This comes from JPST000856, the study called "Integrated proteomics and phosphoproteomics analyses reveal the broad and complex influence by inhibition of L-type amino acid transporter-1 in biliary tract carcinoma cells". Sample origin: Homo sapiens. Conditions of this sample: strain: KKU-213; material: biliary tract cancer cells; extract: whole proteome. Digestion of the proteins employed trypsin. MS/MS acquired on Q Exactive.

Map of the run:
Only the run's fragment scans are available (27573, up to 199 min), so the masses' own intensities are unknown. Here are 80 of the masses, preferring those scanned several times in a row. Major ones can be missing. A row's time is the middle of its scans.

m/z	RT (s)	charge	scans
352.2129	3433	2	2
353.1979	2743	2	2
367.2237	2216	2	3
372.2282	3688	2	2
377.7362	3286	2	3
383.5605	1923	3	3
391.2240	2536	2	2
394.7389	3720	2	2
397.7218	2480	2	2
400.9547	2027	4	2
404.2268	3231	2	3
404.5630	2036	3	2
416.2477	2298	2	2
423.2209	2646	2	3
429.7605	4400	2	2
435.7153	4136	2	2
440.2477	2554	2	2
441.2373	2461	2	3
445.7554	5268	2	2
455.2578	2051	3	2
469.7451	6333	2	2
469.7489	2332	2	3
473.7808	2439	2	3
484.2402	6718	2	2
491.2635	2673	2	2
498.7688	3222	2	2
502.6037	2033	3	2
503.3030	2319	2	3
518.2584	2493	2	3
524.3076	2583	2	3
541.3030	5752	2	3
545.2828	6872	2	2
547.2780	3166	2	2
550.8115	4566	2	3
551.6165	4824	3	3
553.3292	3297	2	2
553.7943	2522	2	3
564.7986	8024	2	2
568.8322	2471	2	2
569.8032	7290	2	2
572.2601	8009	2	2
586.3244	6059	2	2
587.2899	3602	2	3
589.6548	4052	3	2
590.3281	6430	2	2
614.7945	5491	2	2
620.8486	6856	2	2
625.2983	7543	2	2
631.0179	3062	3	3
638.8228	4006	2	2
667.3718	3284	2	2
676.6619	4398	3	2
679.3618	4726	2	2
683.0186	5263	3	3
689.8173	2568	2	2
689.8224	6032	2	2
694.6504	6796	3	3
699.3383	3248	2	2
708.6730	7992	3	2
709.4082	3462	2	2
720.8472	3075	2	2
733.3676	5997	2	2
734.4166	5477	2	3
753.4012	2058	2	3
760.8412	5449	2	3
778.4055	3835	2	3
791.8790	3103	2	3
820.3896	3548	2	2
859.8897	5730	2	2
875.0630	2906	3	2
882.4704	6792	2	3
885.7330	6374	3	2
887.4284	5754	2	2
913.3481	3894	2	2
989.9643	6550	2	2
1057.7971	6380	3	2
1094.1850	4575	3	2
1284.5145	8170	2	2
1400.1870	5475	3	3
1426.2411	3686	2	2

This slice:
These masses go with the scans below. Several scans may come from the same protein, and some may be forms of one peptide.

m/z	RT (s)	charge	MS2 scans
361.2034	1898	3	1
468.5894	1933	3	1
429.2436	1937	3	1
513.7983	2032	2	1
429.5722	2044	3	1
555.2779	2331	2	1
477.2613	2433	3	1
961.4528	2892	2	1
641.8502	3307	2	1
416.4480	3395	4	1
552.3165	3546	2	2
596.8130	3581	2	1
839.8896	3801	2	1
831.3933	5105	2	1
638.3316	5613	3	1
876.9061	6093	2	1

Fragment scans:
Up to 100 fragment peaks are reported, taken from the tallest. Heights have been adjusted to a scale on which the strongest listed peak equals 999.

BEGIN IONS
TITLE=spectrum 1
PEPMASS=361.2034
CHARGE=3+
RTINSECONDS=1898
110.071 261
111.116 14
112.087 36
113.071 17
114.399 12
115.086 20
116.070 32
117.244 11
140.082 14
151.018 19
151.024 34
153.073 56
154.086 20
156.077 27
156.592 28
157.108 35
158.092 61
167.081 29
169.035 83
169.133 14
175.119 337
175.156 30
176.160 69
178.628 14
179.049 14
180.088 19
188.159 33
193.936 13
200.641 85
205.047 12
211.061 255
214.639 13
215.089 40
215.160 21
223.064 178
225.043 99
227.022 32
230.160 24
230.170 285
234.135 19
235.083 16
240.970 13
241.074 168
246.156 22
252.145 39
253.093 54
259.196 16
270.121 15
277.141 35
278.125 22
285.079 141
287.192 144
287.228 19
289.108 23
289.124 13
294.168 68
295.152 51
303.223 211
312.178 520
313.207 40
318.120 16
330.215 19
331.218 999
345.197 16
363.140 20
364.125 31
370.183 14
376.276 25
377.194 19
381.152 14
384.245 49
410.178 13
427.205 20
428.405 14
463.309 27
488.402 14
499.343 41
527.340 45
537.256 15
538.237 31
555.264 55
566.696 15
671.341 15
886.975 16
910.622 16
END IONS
Rank 1: [TMT6plex]-TPVQDHR - confident
From: Microtubule-associated protein 1B (MAP1B, P46821)
Peaks accounted for:
m/z 110.071: immonium H
m/z 112.087: immonium R-NH3
m/z 156.592: y2++
m/z 157.108: y1-H2O
m/z 158.092: y1-NH3
m/z 175.119: y1
m/z 230.170: tag ion
m/z 253.093: internal DH
m/z 294.168: y2-H2O
m/z 295.152: y2-NH3
m/z 303.223: a1
m/z 312.178: y2
m/z 331.218: b1
m/z 381.152: internal QDH
m/z 410.178: y3-NH3
m/z 427.205: y3
m/z 499.343: a3
m/z 527.340: b3
m/z 537.256: y4-H2O
m/z 538.237: y4-NH3
m/z 555.264: y4

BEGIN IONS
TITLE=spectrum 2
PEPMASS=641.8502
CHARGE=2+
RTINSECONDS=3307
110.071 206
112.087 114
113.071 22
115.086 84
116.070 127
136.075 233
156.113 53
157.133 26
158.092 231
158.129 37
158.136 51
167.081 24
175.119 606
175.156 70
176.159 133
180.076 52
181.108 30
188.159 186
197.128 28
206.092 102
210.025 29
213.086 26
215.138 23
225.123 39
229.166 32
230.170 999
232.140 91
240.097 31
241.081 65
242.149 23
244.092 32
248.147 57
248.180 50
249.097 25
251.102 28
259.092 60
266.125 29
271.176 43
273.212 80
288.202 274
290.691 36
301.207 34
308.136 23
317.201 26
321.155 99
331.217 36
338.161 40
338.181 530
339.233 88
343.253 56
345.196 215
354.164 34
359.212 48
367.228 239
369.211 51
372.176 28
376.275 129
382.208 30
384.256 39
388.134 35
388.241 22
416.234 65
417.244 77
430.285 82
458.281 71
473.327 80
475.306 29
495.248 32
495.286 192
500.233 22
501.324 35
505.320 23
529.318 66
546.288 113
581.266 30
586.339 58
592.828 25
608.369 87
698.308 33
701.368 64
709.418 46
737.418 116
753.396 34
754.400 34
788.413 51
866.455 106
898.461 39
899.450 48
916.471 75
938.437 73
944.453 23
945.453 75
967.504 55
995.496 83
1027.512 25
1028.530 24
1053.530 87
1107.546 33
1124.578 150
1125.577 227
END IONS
Rank 1: [TMT6plex]-HQLEEELR - confident
From: Targeting protein for Xklp2 (TPX2, Q9ULW0)
Peaks accounted for:
m/z 110.071: immonium H
m/z 112.087: immonium R-NH3
m/z 158.092: y1-NH3
m/z 175.119: y1
m/z 230.170: tag ion
m/z 271.176: y2-NH3
m/z 288.202: y2
m/z 339.233: a1
m/z 354.164: internal LEE-H2O
m/z 367.228: b1
m/z 369.211: b4++
m/z 372.176: internal LEE
m/z 388.134: internal EEE
m/z 417.244: y3
m/z 495.286: b2
m/z 500.233: internal QLEE
m/z 546.288: y4
m/z 608.369: b3
m/z 709.418: a4
m/z 737.418: b4
m/z 788.413: y6
m/z 866.455: b5
m/z 898.461: y7-H2O
m/z 899.450: y7-NH3
m/z 916.471: y7
m/z 967.504: a6
m/z 995.496: b6

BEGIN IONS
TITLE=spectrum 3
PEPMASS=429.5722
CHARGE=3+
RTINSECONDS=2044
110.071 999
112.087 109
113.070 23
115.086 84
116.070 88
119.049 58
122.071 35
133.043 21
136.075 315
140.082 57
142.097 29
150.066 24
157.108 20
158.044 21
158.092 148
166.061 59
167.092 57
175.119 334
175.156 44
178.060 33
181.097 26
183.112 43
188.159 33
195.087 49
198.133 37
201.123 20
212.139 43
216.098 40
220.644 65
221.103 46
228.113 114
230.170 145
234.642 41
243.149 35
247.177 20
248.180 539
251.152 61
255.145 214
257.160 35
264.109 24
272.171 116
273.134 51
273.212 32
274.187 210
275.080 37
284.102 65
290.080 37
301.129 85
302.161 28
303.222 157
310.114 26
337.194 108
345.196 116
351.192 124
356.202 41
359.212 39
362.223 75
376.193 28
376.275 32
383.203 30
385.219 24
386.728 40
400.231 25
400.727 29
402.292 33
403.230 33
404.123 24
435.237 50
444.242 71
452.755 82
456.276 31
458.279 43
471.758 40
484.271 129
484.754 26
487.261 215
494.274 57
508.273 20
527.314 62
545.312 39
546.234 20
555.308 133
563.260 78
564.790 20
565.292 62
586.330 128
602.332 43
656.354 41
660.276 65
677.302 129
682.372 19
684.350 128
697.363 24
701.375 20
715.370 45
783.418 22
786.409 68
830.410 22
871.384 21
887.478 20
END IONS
Rank 1: [TMT6plex]-N[Deamidated]RAEVSQPR - confident
From: Ubiquitin-like modifier-activating enzyme 1 (UBA1, P22314)
Peaks accounted for:
m/z 112.087: immonium R-NH3
m/z 157.108: y1-H2O
m/z 158.092: y1-NH3
m/z 175.119: y1
m/z 230.170: tag ion
m/z 251.152: b2++
m/z 255.145: y2-NH3
m/z 272.171: y2
m/z 345.196: b1
m/z 351.192: b4++
m/z 383.203: y3-NH3
m/z 400.231: y3
m/z 400.727: b5++
m/z 435.237: b6-H2O++
m/z 444.242: b6++
m/z 471.758: y8++
m/z 484.271: b2-NH3
m/z 487.261: y4
m/z 508.273: b7++
m/z 555.308: b3-NH3
m/z 586.330: y5
m/z 684.350: b4-NH3
m/z 697.363: y6-H2O
m/z 701.375: b4
m/z 715.370: y6
m/z 783.418: b5-NH3
m/z 786.409: y7
m/z 887.478: b6

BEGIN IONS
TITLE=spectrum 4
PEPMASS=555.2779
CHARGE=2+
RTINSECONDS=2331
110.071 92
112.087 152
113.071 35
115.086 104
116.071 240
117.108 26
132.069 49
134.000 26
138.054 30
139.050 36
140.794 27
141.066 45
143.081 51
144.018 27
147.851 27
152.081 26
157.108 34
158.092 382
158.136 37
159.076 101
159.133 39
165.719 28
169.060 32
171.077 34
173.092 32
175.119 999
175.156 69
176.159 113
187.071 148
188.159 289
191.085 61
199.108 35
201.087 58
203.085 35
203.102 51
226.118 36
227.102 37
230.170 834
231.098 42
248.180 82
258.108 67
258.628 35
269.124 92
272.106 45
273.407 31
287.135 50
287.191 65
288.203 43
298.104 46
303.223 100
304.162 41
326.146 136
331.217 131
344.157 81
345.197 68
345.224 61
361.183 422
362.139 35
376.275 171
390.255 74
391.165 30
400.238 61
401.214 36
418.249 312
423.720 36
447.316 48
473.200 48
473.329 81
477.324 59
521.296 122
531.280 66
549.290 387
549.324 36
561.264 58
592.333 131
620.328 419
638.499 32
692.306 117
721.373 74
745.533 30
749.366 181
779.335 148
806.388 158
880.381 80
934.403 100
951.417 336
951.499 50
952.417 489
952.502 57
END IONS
Rank 1: [TMT6plex]-TSMAEGER - confident
From: DNA-directed RNA polymerases I and III subunit RPAC2 (POLR1D, P0DPB6)
Peaks accounted for:
m/z 112.087: immonium R-NH3
m/z 157.108: y1-H2O
m/z 158.092: y1-NH3
m/z 159.076: internal EG-CO
m/z 169.060: internal EG-H2O
m/z 173.092: internal AE-CO
m/z 175.119: y1
m/z 187.071: internal EG
m/z 201.087: internal AE
m/z 203.085: internal MA
m/z 230.170: tag ion
m/z 258.108: internal AEG
m/z 287.135: y2-NH3
m/z 303.223: a1
m/z 304.162: y2
m/z 331.217: b1
m/z 344.157: y3-NH3
m/z 361.183: y3
m/z 390.255: a2
m/z 400.238: b2-H2O
m/z 418.249: b2
m/z 473.200: y4-NH3
m/z 521.296: a3
m/z 531.280: b3-H2O
m/z 549.290: b3
m/z 561.264: y5
m/z 592.333: a4
m/z 620.328: b4
m/z 692.306: y6
m/z 721.373: a5
m/z 749.366: b5
m/z 779.335: y7
m/z 806.388: b6

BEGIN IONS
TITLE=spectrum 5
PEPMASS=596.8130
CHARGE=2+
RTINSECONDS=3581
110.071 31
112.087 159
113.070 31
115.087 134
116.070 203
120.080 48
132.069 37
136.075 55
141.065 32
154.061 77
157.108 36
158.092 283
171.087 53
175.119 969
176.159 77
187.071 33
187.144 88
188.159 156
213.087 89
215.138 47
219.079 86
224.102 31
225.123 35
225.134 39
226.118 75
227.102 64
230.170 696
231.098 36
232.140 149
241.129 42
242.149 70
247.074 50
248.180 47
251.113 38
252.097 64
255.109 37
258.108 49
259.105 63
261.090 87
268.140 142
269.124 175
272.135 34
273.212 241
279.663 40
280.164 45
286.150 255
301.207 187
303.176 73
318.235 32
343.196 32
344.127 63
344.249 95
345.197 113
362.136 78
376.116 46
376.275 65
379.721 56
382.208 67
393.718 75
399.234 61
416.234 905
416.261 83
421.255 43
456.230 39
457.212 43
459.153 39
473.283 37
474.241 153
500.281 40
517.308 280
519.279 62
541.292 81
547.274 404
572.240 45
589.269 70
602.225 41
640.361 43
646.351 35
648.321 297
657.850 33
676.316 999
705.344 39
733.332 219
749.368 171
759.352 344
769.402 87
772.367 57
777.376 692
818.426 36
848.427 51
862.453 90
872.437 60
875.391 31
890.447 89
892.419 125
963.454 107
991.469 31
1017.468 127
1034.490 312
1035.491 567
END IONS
Rank 1: [TMT6plex]-ADMETLQR - confident
From: Threonine--tRNA ligase 1, cytoplasmic (TARS1, P26639)
Peaks accounted for:
m/z 112.087: immonium R-NH3
m/z 157.108: y1-H2O
m/z 158.092: y1-NH3
m/z 175.119: y1
m/z 187.144: internal TL-CO
m/z 213.087: internal ET-H2O
m/z 215.138: internal TL
m/z 219.079: internal DM-CO
m/z 230.170: tag ion
m/z 231.098: internal ET
m/z 242.149: internal LQ
m/z 247.074: internal DM
m/z 261.090: internal ME
m/z 273.212: a1
m/z 286.150: y2-NH3
m/z 301.207: b1
m/z 303.176: y2
m/z 343.196: internal TLQ
m/z 344.127: internal MET-H2O
m/z 362.136: internal MET
m/z 376.116: internal DME
m/z 399.234: y3-NH3
m/z 416.234: b2
m/z 416.261: y3
m/z 500.281: y4-NH3
m/z 517.308: y4
m/z 519.279: a3
m/z 547.274: b3
m/z 646.351: y5
m/z 648.321: a4
m/z 676.316: b4
m/z 759.352: b5-H2O
m/z 862.453: a6
m/z 872.437: b6-H2O
m/z 875.391: y7-NH3
m/z 890.447: b6
m/z 892.419: y7

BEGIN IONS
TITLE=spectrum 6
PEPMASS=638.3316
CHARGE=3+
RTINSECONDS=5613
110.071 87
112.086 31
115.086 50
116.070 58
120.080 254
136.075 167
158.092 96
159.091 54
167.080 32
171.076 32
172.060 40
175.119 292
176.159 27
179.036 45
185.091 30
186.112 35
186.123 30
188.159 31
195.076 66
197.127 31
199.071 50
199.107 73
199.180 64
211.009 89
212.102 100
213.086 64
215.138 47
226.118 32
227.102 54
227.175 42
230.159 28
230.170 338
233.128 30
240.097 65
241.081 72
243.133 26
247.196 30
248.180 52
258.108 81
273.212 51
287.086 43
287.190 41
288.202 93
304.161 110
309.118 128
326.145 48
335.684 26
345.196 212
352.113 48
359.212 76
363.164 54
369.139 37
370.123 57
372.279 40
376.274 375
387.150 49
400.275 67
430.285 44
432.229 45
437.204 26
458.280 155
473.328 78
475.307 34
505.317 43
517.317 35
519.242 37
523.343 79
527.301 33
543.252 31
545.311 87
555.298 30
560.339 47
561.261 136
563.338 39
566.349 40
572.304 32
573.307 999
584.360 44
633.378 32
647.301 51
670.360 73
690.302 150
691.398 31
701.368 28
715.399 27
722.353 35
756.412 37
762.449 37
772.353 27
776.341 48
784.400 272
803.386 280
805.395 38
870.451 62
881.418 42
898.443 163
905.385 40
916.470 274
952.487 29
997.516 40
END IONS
Rank 1: [TMT6plex]-DLDPNNVIIEQEER - confident
From: Zinc finger CCHC domain-containing protein 17 (ZCCHC17, Q9NP64)
Peaks accounted for:
m/z 112.086: immonium R-NH3
m/z 158.092: y1-NH3
m/z 175.119: y1
m/z 185.091: internal DP-CO
m/z 199.180: internal II-CO
m/z 212.102: internal PN
m/z 213.086: internal DP
m/z 215.138: internal IE-CO
m/z 227.175: internal II
m/z 230.170: tag ion
m/z 240.097: internal EQ-H2O
m/z 243.133: internal IE
m/z 258.108: internal EQ
m/z 304.161: y2
m/z 326.145: internal PNN
m/z 345.196: b1
m/z 369.139: internal EQE-H2O
m/z 387.150: internal EQE
m/z 430.285: a2
m/z 458.280: b2
m/z 543.252: y4-H2O
m/z 545.311: a3
m/z 555.298: b3-H2O
m/z 561.261: y4
m/z 573.307: b3
m/z 670.360: b4
m/z 690.302: y5
m/z 784.400: b5
m/z 803.386: y6
m/z 870.451: a6
m/z 881.418: b6-NH3
m/z 898.443: b6
m/z 916.470: y7
m/z 997.516: b7

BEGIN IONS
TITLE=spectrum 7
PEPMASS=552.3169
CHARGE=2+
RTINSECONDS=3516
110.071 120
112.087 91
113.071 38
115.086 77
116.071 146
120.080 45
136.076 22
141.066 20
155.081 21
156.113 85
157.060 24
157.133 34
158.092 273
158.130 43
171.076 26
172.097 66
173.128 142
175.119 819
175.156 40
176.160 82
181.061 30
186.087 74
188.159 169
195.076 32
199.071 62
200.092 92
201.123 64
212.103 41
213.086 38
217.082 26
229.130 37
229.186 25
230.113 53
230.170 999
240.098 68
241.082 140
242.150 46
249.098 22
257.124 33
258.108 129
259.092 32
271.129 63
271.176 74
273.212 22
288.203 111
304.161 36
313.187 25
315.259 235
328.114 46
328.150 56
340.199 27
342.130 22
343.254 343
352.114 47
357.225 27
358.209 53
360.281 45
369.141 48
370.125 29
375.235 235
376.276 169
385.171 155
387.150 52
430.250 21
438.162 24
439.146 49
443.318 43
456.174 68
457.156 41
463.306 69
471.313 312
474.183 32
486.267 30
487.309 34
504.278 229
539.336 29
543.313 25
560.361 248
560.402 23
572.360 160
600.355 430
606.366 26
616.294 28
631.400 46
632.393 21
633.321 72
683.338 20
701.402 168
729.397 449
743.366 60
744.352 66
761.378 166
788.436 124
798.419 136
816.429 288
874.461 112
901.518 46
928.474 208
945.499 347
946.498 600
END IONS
Rank 1: [TMT6plex]-IQEESLR - likely; or [TMT6plex]-LQEESLR - unlikely
Leucine and isoleucine cannot be told apart here.
From: Eukaryotic translation initiation factor 3 subunit C-like protein (EIF3CL, B5ME19) (or a close relative)
Peaks accounted for (top candidate):
m/z 112.087: immonium R-NH3
m/z 158.092: y1-NH3
m/z 173.128: internal SL-CO
m/z 175.119: y1
m/z 199.071: internal ES-H2O
m/z 201.123: internal SL
m/z 217.082: internal ES
m/z 230.113: internal QE-CO
m/z 230.170: tag ion
m/z 240.098: internal QE-H2O
m/z 241.082: internal EE-H2O
m/z 258.108: internal QE
m/z 259.092: internal EE
m/z 271.176: y2-NH3
m/z 288.203: y2
m/z 315.259: a1
m/z 343.254: b1
m/z 357.225: y3-H2O
m/z 358.209: y3-NH3
m/z 369.141: internal QEE-H2O
m/z 375.235: y3
m/z 387.150: internal QEE
m/z 443.318: a2
m/z 471.313: b2
m/z 474.183: internal QEES
m/z 486.267: y4-H2O
m/z 504.278: y4
m/z 543.313: prec-H2O++
m/z 572.360: a3
m/z 600.355: b3
m/z 616.294: y5-NH3
m/z 633.321: y5
m/z 701.402: a4
m/z 729.397: b4
m/z 743.366: y6-H2O
m/z 744.352: y6-NH3
m/z 761.378: y6
m/z 788.436: a5
m/z 798.419: b5-H2O
m/z 816.429: b5

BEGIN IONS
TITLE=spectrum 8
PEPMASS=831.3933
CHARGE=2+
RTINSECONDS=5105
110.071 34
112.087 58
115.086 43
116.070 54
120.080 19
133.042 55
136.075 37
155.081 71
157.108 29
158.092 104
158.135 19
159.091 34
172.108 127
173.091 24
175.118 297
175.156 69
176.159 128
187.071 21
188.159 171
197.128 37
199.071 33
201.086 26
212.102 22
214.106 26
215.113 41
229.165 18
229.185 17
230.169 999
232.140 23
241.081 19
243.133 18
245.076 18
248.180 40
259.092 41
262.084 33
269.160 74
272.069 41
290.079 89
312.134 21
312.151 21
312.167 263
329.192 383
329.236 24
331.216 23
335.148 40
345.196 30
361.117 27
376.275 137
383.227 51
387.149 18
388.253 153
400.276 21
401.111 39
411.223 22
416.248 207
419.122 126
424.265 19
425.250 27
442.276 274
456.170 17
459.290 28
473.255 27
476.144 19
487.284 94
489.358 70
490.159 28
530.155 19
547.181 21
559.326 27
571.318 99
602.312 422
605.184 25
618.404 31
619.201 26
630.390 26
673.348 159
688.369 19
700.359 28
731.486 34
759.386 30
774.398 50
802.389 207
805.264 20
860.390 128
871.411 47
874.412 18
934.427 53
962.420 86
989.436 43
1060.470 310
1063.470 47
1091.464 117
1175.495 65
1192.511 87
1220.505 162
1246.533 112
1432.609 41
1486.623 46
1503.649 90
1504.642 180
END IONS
Rank 1: [TMT6plex]-WADAEC[Carbamidomethyl]EEIPGR - confident
From: Tumor necrosis factor receptor superfamily member 16 (NGFR, P08138)
Peaks accounted for:
m/z 112.087: immonium R-NH3
m/z 133.042: immonium C(cam)
m/z 155.081: internal PG
m/z 157.108: y1-H2O
m/z 158.092: y1-NH3
m/z 159.091: immonium W
m/z 173.091: internal AE-CO
m/z 175.118: y1
m/z 187.071: internal AD
m/z 201.086: internal AE
m/z 215.113: y2-NH3
m/z 230.169: tag ion
m/z 232.140: y2
m/z 241.081: internal EE-H2O
m/z 243.133: internal EI
m/z 259.092: internal EE
m/z 262.084: internal EC[Carbamidomethyl]-CO
m/z 272.069: internal EC[Carbamidomethyl]-H2O
m/z 290.079: internal EC[Carbamidomethyl]
m/z 312.167: y3-NH3
m/z 329.192: y3
m/z 361.117: internal AEC[Carbamidomethyl]
m/z 387.149: internal ADAE
m/z 388.253: a1
m/z 401.111: internal EC[Carbamidomethyl]E-H2O
m/z 416.248: b1
m/z 419.122: internal EC[Carbamidomethyl]E
m/z 424.265: y4-H2O
m/z 425.250: y4-NH3
m/z 442.276: y4
m/z 459.290: a2
m/z 476.144: internal DAEC[Carbamidomethyl]
m/z 487.284: b2
m/z 490.159: internal AEC[Carbamidomethyl]E
m/z 571.318: y5
m/z 602.312: b3
m/z 673.348: b4
m/z 700.359: y6
m/z 774.398: a5
m/z 802.389: b5
m/z 860.390: y7
m/z 934.427: a6
m/z 962.420: b6
m/z 989.436: y8
m/z 1060.470: y9
m/z 1063.470: a7
m/z 1091.464: b7
m/z 1175.495: y10
m/z 1192.511: a8
m/z 1220.505: b8
m/z 1246.533: y11

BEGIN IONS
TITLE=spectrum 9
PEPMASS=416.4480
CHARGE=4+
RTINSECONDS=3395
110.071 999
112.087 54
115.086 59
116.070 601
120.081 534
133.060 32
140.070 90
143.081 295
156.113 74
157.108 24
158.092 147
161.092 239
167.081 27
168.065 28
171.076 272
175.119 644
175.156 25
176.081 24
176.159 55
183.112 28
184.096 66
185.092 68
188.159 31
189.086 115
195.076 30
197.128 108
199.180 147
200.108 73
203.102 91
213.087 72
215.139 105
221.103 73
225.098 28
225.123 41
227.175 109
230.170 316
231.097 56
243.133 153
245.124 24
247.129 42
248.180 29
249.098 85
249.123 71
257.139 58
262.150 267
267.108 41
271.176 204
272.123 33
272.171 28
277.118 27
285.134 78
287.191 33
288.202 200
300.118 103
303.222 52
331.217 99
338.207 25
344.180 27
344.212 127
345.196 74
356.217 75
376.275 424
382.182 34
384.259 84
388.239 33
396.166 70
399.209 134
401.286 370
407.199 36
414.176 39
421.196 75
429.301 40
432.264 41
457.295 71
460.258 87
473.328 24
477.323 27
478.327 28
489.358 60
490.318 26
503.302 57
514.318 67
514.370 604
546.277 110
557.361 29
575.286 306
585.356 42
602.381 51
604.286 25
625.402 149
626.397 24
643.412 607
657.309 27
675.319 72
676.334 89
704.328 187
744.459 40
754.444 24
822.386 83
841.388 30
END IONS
Rank 1: [TMT6plex]-TEDEHFEFHSR - confident
From: Targeting protein for Xklp2 (TPX2, Q9ULW0)
Peaks accounted for:
m/z 110.071: immonium H
m/z 112.087: immonium R-NH3
m/z 120.081: immonium F
m/z 157.108: y1-H2O
m/z 158.092: y1-NH3
m/z 175.119: y1
m/z 200.108: y3++
m/z 230.170: tag ion
m/z 245.124: y2-NH3
m/z 262.150: y2
m/z 303.222: a1
m/z 331.217: b1
m/z 382.182: y3-NH3
m/z 396.166: internal EHF-H2O
m/z 399.209: y3
m/z 414.176: internal EHF
m/z 421.196: b5++
m/z 432.264: a2
m/z 460.258: b2
m/z 546.277: y4
m/z 575.286: b3
m/z 657.309: y5-H2O
m/z 675.319: y5
m/z 676.334: a4
m/z 704.328: b4
m/z 822.386: y6
m/z 841.388: b5

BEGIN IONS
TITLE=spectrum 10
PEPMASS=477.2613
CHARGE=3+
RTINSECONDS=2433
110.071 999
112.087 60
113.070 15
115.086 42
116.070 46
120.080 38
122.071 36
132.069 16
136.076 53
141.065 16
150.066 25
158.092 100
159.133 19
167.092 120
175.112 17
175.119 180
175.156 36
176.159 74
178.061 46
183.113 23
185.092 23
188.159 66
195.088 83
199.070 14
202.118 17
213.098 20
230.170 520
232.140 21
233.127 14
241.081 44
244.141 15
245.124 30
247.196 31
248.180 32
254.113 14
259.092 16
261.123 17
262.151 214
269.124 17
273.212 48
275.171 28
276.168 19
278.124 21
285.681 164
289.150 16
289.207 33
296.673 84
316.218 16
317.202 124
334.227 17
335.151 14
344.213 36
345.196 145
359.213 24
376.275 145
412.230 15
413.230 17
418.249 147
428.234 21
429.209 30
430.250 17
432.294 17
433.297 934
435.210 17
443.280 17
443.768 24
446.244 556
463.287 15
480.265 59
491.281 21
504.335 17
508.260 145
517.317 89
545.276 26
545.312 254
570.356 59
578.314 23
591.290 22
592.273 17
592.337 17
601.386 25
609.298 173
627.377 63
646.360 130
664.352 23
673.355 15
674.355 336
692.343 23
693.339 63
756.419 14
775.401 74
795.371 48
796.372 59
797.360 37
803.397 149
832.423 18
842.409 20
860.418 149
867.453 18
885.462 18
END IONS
Rank 1: [TMT6plex]-SEVEEGHGK[TMT6plex] - confident
From: Protein ITPRID2 (ITPRID2, P28290)
Peaks accounted for:
m/z 110.071: immonium H
m/z 167.092: internal GH-CO
m/z 195.088: internal GH
m/z 230.170: tag ion
m/z 241.081: internal EE-H2O
m/z 259.092: internal EE
m/z 285.681: y3++
m/z 289.207: a1
m/z 317.202: b1
m/z 376.275: y1
m/z 418.249: a2
m/z 428.234: b2-H2O
m/z 433.297: y2
m/z 446.244: b2
m/z 517.317: a3
m/z 545.312: b3
m/z 570.356: y3
m/z 627.377: y4
m/z 646.360: a4
m/z 674.355: b4
m/z 756.419: y5
m/z 775.401: a5
m/z 803.397: b5
m/z 832.423: a6
m/z 842.409: b6-H2O
m/z 860.418: b6
m/z 867.453: y6-H2O
m/z 885.462: y6

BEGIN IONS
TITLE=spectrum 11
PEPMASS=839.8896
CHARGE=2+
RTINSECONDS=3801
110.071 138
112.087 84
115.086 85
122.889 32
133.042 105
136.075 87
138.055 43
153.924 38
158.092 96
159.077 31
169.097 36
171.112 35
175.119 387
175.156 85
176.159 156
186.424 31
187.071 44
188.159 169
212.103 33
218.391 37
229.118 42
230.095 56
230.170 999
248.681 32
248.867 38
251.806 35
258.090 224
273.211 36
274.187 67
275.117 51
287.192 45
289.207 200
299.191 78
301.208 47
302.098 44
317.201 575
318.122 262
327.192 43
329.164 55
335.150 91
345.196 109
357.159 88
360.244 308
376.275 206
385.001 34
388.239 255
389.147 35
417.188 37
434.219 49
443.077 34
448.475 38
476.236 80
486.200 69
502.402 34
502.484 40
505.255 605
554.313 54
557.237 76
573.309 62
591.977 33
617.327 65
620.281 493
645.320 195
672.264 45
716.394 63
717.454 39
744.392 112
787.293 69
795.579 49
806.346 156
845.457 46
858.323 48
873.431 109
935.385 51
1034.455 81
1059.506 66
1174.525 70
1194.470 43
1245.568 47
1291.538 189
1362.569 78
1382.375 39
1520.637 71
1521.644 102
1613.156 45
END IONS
Rank 1: [TMT6plex]-SAPC[Carbamidomethyl]VEADDAVC[Carbamidomethyl]R - confident
From: Tumor necrosis factor receptor superfamily member 16 (NGFR, P08138)
Peaks accounted for:
m/z 112.087: immonium R-NH3
m/z 133.042: immonium C(cam)
m/z 158.092: y1-NH3
m/z 159.077: internal AD-CO
m/z 169.097: internal AP
m/z 171.112: internal AV
m/z 175.119: y1
m/z 187.071: internal AD
m/z 229.118: internal VE
m/z 230.095: internal PC[Carbamidomethyl]-CO
m/z 230.170: tag ion
m/z 258.090: internal PC[Carbamidomethyl]
m/z 289.207: a1
m/z 302.098: internal ADD
m/z 317.201: b1
m/z 318.122: y2-NH3
m/z 335.150: y2
m/z 357.159: internal PC[Carbamidomethyl]V
m/z 360.244: a2
m/z 388.239: b2
m/z 389.147: internal C[Carbamidomethyl]VE
m/z 417.188: y3-NH3
m/z 434.219: y3
m/z 486.200: internal PC[Carbamidomethyl]VE
m/z 505.255: y4
m/z 557.237: internal PC[Carbamidomethyl]VEA
m/z 617.327: a4
m/z 620.281: y5
m/z 645.320: b4
m/z 672.264: internal PC[Carbamidomethyl]VEAD
m/z 716.394: a5
m/z 744.392: b5
m/z 806.346: y7
m/z 873.431: b6
m/z 935.385: y8
m/z 1034.455: y9
m/z 1059.506: b8
m/z 1174.525: b9
m/z 1245.568: b10
m/z 1291.538: y11
m/z 1362.569: y12

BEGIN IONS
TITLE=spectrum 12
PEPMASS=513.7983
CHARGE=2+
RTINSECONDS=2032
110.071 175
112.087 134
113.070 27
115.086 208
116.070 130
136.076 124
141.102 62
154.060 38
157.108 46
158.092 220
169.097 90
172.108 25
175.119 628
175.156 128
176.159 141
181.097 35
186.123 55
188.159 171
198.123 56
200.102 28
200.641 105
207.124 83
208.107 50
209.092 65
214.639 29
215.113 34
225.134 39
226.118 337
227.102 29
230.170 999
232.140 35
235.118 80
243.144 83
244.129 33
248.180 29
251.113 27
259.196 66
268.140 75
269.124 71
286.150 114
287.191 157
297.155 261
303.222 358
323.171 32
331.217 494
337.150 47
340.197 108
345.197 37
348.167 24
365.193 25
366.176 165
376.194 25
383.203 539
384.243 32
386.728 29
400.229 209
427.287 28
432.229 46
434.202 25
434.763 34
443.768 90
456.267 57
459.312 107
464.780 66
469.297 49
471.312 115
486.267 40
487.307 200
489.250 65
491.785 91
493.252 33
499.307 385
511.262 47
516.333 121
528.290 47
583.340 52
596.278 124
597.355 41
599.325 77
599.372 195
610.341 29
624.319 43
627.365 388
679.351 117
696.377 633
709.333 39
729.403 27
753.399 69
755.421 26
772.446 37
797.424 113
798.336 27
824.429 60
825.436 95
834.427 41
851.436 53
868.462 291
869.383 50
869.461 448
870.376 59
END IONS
Rank 1: [TMT6plex]-TPAQPQR - confident
From: Targeting protein for Xklp2 (TPX2, Q9ULW0)
Peaks accounted for:
m/z 112.087: immonium R-NH3
m/z 157.108: y1-H2O
m/z 158.092: y1-NH3
m/z 175.119: y1
m/z 230.170: tag ion
m/z 286.150: y2-NH3
m/z 297.155: internal PAQ
m/z 303.222: a1
m/z 331.217: b1
m/z 383.203: y3-NH3
m/z 400.229: y3
m/z 471.312: a3
m/z 499.307: b3
m/z 511.262: y4-NH3
m/z 528.290: y4
m/z 599.325: y5
m/z 599.372: a4
m/z 610.341: b4-NH3
m/z 627.365: b4
m/z 679.351: y6-NH3
m/z 696.377: y6

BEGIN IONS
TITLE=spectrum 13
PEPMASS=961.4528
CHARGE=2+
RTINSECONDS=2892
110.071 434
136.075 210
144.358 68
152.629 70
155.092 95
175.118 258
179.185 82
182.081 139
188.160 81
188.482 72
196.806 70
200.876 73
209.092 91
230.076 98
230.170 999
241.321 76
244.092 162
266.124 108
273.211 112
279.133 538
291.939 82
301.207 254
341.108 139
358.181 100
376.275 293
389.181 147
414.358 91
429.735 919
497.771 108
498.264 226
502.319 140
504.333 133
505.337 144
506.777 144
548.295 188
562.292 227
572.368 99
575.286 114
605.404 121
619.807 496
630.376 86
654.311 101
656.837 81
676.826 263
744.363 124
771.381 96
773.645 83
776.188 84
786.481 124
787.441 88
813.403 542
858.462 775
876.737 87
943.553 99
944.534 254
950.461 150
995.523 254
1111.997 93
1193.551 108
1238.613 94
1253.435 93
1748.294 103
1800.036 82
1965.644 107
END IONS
Rank 1: none found

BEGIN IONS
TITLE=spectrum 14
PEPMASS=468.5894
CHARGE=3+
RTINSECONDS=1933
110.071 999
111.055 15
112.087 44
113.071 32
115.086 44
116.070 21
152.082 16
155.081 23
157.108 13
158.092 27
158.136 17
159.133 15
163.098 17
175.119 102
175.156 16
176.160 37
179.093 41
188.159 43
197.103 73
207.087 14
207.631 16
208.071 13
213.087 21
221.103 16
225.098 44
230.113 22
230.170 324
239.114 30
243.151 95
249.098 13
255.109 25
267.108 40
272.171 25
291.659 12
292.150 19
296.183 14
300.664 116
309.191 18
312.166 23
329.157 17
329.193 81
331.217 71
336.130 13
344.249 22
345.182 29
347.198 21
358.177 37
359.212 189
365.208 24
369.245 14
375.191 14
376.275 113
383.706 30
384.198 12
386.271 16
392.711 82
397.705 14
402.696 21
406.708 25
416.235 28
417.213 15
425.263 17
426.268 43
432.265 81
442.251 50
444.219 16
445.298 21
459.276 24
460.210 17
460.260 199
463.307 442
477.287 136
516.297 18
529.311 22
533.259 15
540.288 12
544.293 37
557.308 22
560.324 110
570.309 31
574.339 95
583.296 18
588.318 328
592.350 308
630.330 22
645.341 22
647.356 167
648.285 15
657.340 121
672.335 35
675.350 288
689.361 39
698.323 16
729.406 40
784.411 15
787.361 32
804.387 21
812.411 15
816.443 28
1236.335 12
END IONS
Rank 1: [TMT6plex]-ETQSHESK[TMT6plex] - confident
From: Protein ITPRID2 (ITPRID2, P28290)
Peaks accounted for:
m/z 110.071: immonium H
m/z 197.103: internal SH-CO
m/z 207.087: internal SH-H2O
m/z 225.098: internal SH
m/z 230.113: internal TQ
m/z 230.170: tag ion
m/z 239.114: internal HE-CO
m/z 249.098: internal HE-H2O
m/z 267.108: internal HE
m/z 331.217: a1
m/z 359.212: b1
m/z 365.208: y4++
m/z 376.275: y1
m/z 397.705: b5-H2O++
m/z 406.708: b5++
m/z 432.265: a2
m/z 442.251: b2-H2O
m/z 445.298: y2-H2O
m/z 460.260: b2
m/z 463.307: y2
m/z 560.324: a3
m/z 570.309: b3-H2O
m/z 574.339: y3-H2O
m/z 588.318: b3
m/z 592.350: y3
m/z 647.356: a4
m/z 657.340: b4-H2O
m/z 675.350: b4
m/z 729.406: y4
m/z 784.411: a5
m/z 812.411: b5
m/z 816.443: y5

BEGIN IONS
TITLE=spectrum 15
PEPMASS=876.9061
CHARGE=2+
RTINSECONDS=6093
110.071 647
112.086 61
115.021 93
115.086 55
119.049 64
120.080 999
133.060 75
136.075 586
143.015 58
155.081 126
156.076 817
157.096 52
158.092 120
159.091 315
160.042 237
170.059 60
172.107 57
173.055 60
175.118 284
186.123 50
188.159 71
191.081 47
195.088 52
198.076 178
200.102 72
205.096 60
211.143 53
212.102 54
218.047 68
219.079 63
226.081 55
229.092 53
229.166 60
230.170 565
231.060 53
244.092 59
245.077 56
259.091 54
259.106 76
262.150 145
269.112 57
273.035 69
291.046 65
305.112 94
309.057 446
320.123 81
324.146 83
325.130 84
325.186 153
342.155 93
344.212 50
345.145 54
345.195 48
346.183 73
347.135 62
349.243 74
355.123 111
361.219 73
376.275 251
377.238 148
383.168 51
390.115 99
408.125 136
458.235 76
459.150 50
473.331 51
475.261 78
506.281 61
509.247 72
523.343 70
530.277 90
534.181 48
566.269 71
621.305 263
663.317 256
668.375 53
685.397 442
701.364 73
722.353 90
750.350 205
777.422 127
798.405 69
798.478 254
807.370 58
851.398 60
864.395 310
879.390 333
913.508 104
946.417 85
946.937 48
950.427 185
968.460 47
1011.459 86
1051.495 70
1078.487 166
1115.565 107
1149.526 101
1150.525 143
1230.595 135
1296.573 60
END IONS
Rank 1: [TMT6plex]-FEDEEAQAVYWH - confident
From: Threonine--tRNA ligase 1, cytoplasmic (TARS1, P26639)
Peaks accounted for:
m/z 110.071: immonium H
m/z 120.080: immonium F
m/z 136.075: immonium Y
m/z 156.076: y1
m/z 159.091: immonium W
m/z 230.170: tag ion
m/z 324.146: y2-H2O
m/z 342.155: y2
m/z 349.243: a1
m/z 377.238: b1
m/z 506.281: b2
m/z 621.305: b3
m/z 722.353: a4
m/z 750.350: b4
m/z 851.398: a5
m/z 879.390: b5
m/z 950.427: b6
m/z 1078.487: b7
m/z 1149.526: b8
m/z 1150.525: b8 13C

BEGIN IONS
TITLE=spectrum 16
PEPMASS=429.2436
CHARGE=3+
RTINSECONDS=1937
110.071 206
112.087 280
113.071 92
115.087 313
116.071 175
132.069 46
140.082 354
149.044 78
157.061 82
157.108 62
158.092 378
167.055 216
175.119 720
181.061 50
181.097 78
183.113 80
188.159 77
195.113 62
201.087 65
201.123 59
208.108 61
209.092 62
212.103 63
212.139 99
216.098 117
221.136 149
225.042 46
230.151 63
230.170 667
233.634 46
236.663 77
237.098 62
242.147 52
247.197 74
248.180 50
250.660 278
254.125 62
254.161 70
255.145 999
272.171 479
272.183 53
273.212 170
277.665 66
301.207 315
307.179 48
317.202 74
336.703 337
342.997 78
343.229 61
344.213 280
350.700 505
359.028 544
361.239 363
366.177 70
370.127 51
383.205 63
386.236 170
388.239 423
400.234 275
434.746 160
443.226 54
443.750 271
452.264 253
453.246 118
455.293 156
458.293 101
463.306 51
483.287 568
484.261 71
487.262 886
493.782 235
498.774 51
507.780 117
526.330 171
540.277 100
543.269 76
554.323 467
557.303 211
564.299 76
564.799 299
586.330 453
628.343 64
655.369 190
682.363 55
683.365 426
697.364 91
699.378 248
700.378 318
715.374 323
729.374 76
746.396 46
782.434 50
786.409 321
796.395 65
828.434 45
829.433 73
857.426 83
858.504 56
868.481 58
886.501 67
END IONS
Against scan 3, the neutral mass is about 0.99 Da lighter. The peaks in common include scan 3's y1, y2, y3, y4, y5, y6 and y7. Shifted by that mass, divided by the ion's charge: that scan's b1 to 344.213, b2++ to 250.660, b4++ to 350.700, b6 to 886.501, b6++ to 443.750.
Rank 1: [TMT6plex]-NRAEVSQPR - confident
From: Ubiquitin-like modifier-activating enzyme 1 (UBA1, P22314)
Peaks accounted for:
m/z 112.087: immonium R-NH3
m/z 157.108: y1-H2O
m/z 158.092: y1-NH3
m/z 175.119: y1
m/z 201.087: internal AE
m/z 216.098: internal SQ
m/z 230.170: tag ion
m/z 242.147: b2-NH3++
m/z 250.660: b2++
m/z 254.161: y2-H2O
m/z 255.145: y2-NH3
m/z 272.171: y2
m/z 277.665: b3-NH3++
m/z 344.213: b1
m/z 350.700: b4++
m/z 383.205: y3-NH3
m/z 400.234: y3
m/z 434.746: b6-H2O++
m/z 443.750: b6++
m/z 483.287: b2-NH3
m/z 487.262: y4
m/z 498.774: b7-H2O++
m/z 507.780: b7++
m/z 554.323: b3-NH3
m/z 586.330: y5
m/z 683.365: b4-NH3
m/z 697.364: y6-H2O
m/z 715.374: y6
m/z 782.434: b5-NH3
m/z 786.409: y7
m/z 858.504: a6
m/z 868.481: b6-H2O
m/z 886.501: b6

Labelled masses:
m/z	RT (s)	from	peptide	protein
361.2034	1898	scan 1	[TMT6plex]-TPVQDHR	MAP1B
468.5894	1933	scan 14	[TMT6plex]-ETQSHESK[TMT6plex]	ITPRID2
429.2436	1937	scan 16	[TMT6plex]-NRAEVSQPR	UBA1
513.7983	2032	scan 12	[TMT6plex]-TPAQPQR	TPX2
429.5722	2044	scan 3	[TMT6plex]-N[Deamidated]RAEVSQPR	UBA1
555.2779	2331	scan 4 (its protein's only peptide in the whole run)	[TMT6plex]-TSMAEGER	POLR1D (rests on one peptide)
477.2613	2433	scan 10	[TMT6plex]-SEVEEGHGK[TMT6plex]	ITPRID2
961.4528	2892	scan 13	unassigned	-
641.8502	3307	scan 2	[TMT6plex]-HQLEEELR	TPX2
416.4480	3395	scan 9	[TMT6plex]-TEDEHFEFHSR	TPX2
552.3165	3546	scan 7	[TMT6plex]-IQEESLR (I or L uncertain)	EIF3CL (or a close relative)
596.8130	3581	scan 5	[TMT6plex]-ADMETLQR	TARS1
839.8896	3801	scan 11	[TMT6plex]-SAPC[Carbamidomethyl]VEADDAVC[Carbamidomethyl]R	NGFR
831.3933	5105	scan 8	[TMT6plex]-WADAEC[Carbamidomethyl]EEIPGR	NGFR
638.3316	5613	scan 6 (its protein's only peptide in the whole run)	[TMT6plex]-DLDPNNVIIEQEER	ZCCHC17 (rests on one peptide)
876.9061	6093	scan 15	[TMT6plex]-FEDEEAQAVYWH	TARS1

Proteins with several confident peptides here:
- Scans 2, 9 and 12: 3 peptides of Targeting protein for Xklp2 (TPX2, Q9ULW0). These scans cover residues 113-119, 450-460 and 610-617 of its 747 residues.
- Scans 5 and 15: 2 peptides of Threonine--tRNA ligase 1, cytoplasmic (TARS1, P26639). These scans cover residues 144-155 and 289-296 of its 723 residues.
- Scans 8 and 11: 2 peptides of Tumor necrosis factor receptor superfamily member 16 (NGFR, P08138). These scans cover residues 96-108 and 183-194 of its 427 residues.
- Scans 10 and 14: 2 peptides of Protein ITPRID2 (ITPRID2, P28290). These scans cover residues 398-405 and 1192-1200 of its 1259 residues.